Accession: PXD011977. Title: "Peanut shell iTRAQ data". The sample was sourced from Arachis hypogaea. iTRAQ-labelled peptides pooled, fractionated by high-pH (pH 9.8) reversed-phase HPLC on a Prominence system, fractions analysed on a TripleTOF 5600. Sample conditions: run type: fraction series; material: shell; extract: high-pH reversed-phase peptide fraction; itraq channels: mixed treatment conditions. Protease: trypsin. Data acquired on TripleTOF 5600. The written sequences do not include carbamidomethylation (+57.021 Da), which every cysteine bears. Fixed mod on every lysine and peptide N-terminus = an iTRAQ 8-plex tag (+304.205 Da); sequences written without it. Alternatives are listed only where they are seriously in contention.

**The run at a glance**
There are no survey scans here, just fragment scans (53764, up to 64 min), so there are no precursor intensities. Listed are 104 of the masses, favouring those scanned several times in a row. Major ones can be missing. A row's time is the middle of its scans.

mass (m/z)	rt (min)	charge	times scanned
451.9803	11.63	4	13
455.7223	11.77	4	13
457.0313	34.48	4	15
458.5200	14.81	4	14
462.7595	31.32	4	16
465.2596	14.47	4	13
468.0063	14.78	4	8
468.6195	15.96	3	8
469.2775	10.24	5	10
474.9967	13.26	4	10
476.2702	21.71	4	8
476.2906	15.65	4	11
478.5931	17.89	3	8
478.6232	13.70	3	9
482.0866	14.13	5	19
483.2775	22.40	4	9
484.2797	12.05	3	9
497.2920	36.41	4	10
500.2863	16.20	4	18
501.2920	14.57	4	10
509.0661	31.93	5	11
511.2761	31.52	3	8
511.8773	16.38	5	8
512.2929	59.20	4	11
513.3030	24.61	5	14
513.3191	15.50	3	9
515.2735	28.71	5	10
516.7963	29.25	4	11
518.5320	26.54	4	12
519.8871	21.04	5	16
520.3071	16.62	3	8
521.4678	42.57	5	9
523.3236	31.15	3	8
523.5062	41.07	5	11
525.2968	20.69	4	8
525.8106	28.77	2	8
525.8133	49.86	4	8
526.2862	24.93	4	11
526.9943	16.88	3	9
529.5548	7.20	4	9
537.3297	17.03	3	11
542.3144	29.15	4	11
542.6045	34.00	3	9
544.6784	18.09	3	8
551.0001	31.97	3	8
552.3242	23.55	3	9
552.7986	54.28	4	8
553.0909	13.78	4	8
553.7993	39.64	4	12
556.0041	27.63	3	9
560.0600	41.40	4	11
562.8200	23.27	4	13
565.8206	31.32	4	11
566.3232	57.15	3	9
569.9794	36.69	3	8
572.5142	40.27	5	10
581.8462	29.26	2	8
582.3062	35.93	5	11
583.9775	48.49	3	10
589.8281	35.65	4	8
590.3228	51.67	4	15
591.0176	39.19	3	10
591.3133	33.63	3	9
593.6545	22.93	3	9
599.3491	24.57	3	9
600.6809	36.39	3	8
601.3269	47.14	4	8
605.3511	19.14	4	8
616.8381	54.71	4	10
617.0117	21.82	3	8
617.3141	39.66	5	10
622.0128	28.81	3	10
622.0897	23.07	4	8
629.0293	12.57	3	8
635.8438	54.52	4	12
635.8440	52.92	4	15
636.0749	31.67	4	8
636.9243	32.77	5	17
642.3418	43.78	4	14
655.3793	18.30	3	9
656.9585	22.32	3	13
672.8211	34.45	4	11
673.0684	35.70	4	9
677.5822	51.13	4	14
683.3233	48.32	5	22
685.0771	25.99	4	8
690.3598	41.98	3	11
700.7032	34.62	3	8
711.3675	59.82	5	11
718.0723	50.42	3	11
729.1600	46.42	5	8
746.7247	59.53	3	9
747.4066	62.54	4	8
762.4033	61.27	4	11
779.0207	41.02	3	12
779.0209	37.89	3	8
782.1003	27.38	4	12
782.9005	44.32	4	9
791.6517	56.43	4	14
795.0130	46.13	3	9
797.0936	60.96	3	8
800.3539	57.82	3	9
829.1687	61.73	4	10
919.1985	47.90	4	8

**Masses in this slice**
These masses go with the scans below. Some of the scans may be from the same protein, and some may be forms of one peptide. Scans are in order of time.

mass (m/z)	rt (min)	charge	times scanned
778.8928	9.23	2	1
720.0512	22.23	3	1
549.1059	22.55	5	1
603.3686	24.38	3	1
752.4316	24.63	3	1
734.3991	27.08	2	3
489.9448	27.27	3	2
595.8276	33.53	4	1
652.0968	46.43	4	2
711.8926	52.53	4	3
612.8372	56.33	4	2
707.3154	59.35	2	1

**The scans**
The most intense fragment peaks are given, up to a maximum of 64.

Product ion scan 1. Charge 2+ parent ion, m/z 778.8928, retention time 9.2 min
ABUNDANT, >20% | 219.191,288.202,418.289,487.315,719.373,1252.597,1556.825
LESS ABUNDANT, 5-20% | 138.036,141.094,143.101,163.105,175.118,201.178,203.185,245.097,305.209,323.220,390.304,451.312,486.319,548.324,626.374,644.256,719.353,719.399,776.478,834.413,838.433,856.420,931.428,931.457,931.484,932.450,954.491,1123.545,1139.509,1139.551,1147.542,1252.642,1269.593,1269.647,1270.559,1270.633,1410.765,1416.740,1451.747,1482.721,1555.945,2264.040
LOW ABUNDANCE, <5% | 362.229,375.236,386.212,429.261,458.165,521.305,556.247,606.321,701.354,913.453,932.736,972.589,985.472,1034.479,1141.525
First choice: no reliable match

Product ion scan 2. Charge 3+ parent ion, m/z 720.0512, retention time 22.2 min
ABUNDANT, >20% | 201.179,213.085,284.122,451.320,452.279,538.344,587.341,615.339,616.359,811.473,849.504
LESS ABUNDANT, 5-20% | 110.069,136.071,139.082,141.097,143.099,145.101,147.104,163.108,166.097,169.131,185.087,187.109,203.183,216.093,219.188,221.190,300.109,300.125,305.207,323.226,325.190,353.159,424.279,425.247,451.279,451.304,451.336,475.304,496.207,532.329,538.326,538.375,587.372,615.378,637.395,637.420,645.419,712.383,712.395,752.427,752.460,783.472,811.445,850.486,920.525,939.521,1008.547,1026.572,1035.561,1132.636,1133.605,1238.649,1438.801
First choice: FYPVQSPDAPDVSK [99%]
Protein: Uncharacterized protein (Ahy_A07g037162, A0A445CHX7)
Peak assignments:
615.339 b2
452.279 b1
213.085 int. PD
849.504 y5
538.344 y2
587.341 a2
284.122 int. PDA
451.320 y1
811.473 b4
325.190 int. PVQ
637.420 y3
424.279 a1
939.521 b5
712.395 b3
752.460 y4
783.472 a4
1132.636 y8
1008.547 b6-18
1238.649 b8
920.525 y6
496.207 int. PDAPD
425.247 y5^2
1026.572 b6
187.109 int. VS
1035.561 y7

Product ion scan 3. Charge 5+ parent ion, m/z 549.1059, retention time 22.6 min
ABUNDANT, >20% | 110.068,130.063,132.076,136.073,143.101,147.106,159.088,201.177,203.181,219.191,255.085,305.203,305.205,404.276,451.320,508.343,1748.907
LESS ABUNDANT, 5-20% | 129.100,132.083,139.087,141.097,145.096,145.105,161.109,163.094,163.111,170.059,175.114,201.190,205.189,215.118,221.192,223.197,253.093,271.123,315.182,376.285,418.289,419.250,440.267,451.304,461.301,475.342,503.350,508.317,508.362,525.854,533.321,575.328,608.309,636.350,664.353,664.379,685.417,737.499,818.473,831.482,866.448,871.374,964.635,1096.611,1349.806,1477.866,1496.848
First choice: VVKDESTEHDLWWGK [90%]
Protein: phosphoenolpyruvate carboxykinase (ATP) (Ahy_A07g033333, A0A445C8Y2)
Peak assignments:
404.276 b1
110.068 H immonium
451.320 y1
1748.907 b10
508.343 y2
1496.848 b8
866.448 b10-17^2
1349.806 b7-18
376.285 a1
503.350 b2

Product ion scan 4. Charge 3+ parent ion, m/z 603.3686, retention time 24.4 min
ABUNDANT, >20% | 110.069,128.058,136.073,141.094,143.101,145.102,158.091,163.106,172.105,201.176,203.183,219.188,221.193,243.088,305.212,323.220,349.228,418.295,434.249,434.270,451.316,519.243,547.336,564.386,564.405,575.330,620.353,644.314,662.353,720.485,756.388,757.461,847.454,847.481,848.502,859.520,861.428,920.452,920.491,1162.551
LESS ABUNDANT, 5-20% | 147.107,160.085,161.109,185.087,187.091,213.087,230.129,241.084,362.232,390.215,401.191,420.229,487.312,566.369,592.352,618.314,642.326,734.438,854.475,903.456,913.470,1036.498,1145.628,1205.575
First choice: EIPITTEGVIK [90%]
Protein: Regulator of nonsense transcripts (Ahy_B09g094483, A0A444XB98)
Peak assignments:
547.336 b2
451.316 y1
434.249 b1
564.405 y2
305.212 cleaved tag
720.485 y4
757.461 b4
1145.628 b8

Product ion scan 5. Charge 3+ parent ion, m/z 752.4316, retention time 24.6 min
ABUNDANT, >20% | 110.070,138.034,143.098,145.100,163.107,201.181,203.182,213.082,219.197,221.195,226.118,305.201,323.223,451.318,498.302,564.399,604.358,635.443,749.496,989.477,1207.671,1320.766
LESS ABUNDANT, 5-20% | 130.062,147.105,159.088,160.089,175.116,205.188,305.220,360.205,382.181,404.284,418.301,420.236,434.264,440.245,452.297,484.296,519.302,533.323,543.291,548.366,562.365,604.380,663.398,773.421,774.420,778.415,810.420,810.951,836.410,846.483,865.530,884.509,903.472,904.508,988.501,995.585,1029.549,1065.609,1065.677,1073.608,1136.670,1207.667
First choice: EKEPDIWNAIK [99%]
Protein: phosphoenolpyruvate carboxykinase (ATP) (Ahy_A07g033333, A0A445C8Y2)
Peak assignments:
1207.671 b5
451.318 y1
498.302 b3^2
749.496 y4
564.399 y2
635.443 y3
1320.766 b6
995.585 b3
810.951 b8^2

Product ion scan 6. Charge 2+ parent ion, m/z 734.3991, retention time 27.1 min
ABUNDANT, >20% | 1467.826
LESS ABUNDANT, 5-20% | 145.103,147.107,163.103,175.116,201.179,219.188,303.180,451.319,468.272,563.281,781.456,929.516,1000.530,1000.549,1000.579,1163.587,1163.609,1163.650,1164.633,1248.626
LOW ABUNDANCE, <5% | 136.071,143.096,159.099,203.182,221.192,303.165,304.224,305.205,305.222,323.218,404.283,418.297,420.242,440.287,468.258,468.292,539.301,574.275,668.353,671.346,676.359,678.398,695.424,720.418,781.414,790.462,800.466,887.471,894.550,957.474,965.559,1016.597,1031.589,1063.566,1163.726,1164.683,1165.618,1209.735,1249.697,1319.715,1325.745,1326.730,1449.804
First choice: YAELLAAEQR [90%]
Protein: Peptidase S49 domain-containing protein (Ahy_A01g000265, A0A445EJV1)
Peak assignments:
303.180 y2
175.116 y1
1000.549 y9
929.516 y8
468.272 b1
668.353 b3
965.559 b6
1165.618 b8
800.466 y7
440.287 a1

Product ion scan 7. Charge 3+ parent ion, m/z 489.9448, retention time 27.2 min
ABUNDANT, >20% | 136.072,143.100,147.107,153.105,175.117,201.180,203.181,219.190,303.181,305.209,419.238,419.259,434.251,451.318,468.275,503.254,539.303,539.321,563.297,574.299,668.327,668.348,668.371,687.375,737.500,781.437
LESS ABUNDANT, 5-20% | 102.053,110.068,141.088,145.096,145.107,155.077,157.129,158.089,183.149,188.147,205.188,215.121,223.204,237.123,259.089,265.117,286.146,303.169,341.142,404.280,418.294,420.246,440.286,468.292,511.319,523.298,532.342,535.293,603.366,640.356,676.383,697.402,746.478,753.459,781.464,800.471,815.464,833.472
The same neutral mass as scan 6, in a different charge state and at about the same time. The peaks in common include scan 6's b1, b3, y1, y2 and y7.
First choice: YAELLAAEQR [99%]
Protein: Peptidase S49 domain-containing protein (Ahy_A01g000265, A0A445EJV1)
Peak assignments:
574.299 y5
668.348 b3
468.275 b1
503.254 y4
175.117 y1
303.181 y2
539.321 b2
687.375 y6
305.209 cleaved tag
781.437 b4
640.356 a3
286.146 y2-17
102.053 E immonium
440.286 a1
800.471 y7
511.319 a2

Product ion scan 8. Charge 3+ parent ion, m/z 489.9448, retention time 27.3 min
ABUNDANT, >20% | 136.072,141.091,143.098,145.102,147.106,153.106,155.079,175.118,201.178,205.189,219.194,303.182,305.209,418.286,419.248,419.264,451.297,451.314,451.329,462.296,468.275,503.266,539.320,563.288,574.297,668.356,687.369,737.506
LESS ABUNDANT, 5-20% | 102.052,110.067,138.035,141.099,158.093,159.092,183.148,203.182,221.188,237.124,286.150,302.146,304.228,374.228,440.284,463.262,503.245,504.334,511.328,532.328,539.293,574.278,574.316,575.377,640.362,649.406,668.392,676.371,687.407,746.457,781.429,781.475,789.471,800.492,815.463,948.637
Same precursor as scan 7 and at about the same time. The peaks in common include that scan's b2, b3, b4, y1, y2, y4, y5 and y6.
First choice: YAELLAAEQR [99%]
Protein: Peptidase S49 domain-containing protein (Ahy_A01g000265, A0A445EJV1)
Peak assignments:
668.356 b3
468.275 b1
574.297 y5
303.182 y2
539.320 b2
175.118 y1
687.369 y6
503.266 y4
158.093 y1-17
286.150 y2-17
781.429 b4
440.284 a1
640.362 a3
511.328 a2

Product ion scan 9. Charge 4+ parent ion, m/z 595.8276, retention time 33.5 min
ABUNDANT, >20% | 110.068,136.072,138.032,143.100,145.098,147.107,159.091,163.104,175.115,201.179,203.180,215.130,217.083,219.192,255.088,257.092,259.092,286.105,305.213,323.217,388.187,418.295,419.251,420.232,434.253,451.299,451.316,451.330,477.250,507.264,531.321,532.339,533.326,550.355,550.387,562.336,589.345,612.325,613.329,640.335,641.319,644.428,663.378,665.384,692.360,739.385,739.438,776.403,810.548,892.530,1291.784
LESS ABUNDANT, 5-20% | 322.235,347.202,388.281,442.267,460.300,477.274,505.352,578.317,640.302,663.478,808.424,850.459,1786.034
First choice: DGYVSETNATNIFIVK picked at isotope +1 [65%] / DGYVSETN[Deamidated]ATNIFIVK [10%] / DGYVSETNATN[Deamidated]IFIVK [10%]
The extra dalton could be deamidation or an isotope peak.
Protein: FAM86 N-terminal domain-containing protein (Ahy_B06g081092, A0A444YK47)
Peak assignments, taking the likeliest candidate:
451.316 y1
420.232 b1
640.335 b3
305.213 cleaved tag
739.385 b4
613.329 a3 isotope
550.387 y2
612.325 a3
810.548 y4
808.424 b5-18
663.478 y3

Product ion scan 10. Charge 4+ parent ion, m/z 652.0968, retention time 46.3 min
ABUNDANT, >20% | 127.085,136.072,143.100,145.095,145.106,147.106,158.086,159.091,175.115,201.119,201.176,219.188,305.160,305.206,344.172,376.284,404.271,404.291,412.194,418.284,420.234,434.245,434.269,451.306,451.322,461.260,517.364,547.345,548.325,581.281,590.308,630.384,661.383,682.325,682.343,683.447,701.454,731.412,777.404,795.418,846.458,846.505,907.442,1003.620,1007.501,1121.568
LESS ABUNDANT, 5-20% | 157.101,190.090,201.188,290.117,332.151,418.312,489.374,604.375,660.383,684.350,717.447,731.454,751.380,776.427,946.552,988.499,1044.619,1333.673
First choice: unknown

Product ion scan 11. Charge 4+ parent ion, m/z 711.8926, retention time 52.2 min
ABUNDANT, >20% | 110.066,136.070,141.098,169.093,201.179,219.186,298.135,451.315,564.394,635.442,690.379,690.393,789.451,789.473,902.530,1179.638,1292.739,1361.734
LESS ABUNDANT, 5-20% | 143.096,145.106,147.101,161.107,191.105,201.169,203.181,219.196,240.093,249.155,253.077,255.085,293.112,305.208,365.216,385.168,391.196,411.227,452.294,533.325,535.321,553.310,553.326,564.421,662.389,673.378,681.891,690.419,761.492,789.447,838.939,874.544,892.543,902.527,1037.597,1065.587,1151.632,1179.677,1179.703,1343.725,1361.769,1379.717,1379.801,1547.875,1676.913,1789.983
First choice: FTHVLYNLSPAELYEQAIK [99%]
Protein: phosphoenolpyruvate carboxykinase (ATP) (Ahy_A07g033333, A0A445C8Y2)
Peak assignments:
451.315 y1
690.393 b3
564.394 y2
298.135 int. PAE
1179.638 b7
789.451 b4
902.530 b5
635.442 y3
690.379 b9^2
1292.739 b8
1676.913 b12
1065.587 b6
535.321 b2-18
1361.769 b9-18
553.326 b2
1789.983 b13
892.543 y5
1547.875 b11
1037.597 y6-18
874.544 y5-18
391.196 int. LYN
385.168 int. SPAE
838.939 b12^2
662.389 a3
293.112 int. YE

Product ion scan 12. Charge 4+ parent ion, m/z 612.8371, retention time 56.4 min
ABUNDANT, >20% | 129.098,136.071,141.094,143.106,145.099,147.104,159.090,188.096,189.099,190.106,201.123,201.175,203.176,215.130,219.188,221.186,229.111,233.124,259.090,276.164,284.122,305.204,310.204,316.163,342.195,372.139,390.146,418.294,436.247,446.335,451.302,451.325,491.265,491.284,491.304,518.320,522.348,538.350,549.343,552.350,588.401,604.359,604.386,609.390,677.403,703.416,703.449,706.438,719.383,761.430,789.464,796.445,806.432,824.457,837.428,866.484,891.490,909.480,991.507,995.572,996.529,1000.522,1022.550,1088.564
First choice: MLAGFPEGMEIIFPSAK picked at isotope +2 [90%]
Protein: 26S proteasome non-ATPase regulatory subunit 5 (Ahy_B03g066161, A0A445A3B3)
Peak assignments:
451.325 y1
549.343 b2
677.403 b4
436.247 b1
522.348 y2
609.390 y3
824.457 b5
706.438 y4

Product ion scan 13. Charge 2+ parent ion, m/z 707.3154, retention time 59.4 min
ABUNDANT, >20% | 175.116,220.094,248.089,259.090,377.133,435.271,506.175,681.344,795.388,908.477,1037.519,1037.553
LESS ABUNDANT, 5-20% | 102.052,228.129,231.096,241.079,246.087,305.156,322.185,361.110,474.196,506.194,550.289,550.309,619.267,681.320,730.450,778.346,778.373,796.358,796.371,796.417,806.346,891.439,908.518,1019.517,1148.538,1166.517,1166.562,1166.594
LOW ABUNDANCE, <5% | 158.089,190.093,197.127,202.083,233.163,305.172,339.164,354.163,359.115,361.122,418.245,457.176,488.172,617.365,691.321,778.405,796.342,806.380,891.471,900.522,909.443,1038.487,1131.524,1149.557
First choice: no peptide assigned

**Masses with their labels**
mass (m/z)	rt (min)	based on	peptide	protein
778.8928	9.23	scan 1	unlabelled	-
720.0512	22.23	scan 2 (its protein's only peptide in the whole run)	FYPVQSPDAPDVSK	Uncharacterized protein (A0A445CHX7) (rests on one peptide)
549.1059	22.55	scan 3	VVKDESTEHDLWWGK	phosphoenolpyruvate carboxykinase (ATP) (A0A445C8Y2)
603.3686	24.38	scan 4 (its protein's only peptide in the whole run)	EIPITTEGVIK	Regulator of nonsense transcripts (A0A444XB98) (rests on one peptide)
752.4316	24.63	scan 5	EKEPDIWNAIK	phosphoenolpyruvate carboxykinase (ATP) (A0A445C8Y2)
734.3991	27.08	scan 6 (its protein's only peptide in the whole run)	YAELLAAEQR	Peptidase S49 domain-containing protein (A0A445EJV1) (rests on one peptide)
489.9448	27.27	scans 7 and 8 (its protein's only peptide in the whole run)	YAELLAAEQR	Peptidase S49 domain-containing protein (A0A445EJV1) (rests on one peptide)
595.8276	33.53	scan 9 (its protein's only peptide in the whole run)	DGYVSETNATNIFIVK picked at isotope +1 (uncertain)	FAM86 N-terminal domain-containing protein (A0A444YK47) (rests on one peptide)
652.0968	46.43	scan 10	unlabelled	-
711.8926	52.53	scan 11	FTHVLYNLSPAELYEQAIK	phosphoenolpyruvate carboxykinase (ATP) (A0A445C8Y2)
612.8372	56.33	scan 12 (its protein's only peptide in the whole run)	MLAGFPEGMEIIFPSAK picked at isotope +2	26S proteasome non-ATPase regulatory subunit 5 (A0A445A3B3) (rests on one peptide)
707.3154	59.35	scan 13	unlabelled	-

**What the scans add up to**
- Scans 3, 5 and 11: 3 peptides of phosphoenolpyruvate carboxykinase (ATP) (Ahy_A07g033333, A0A445C8Y2). These scans cover residues 143-161, 191-205 and 411-421 of its 669 residues.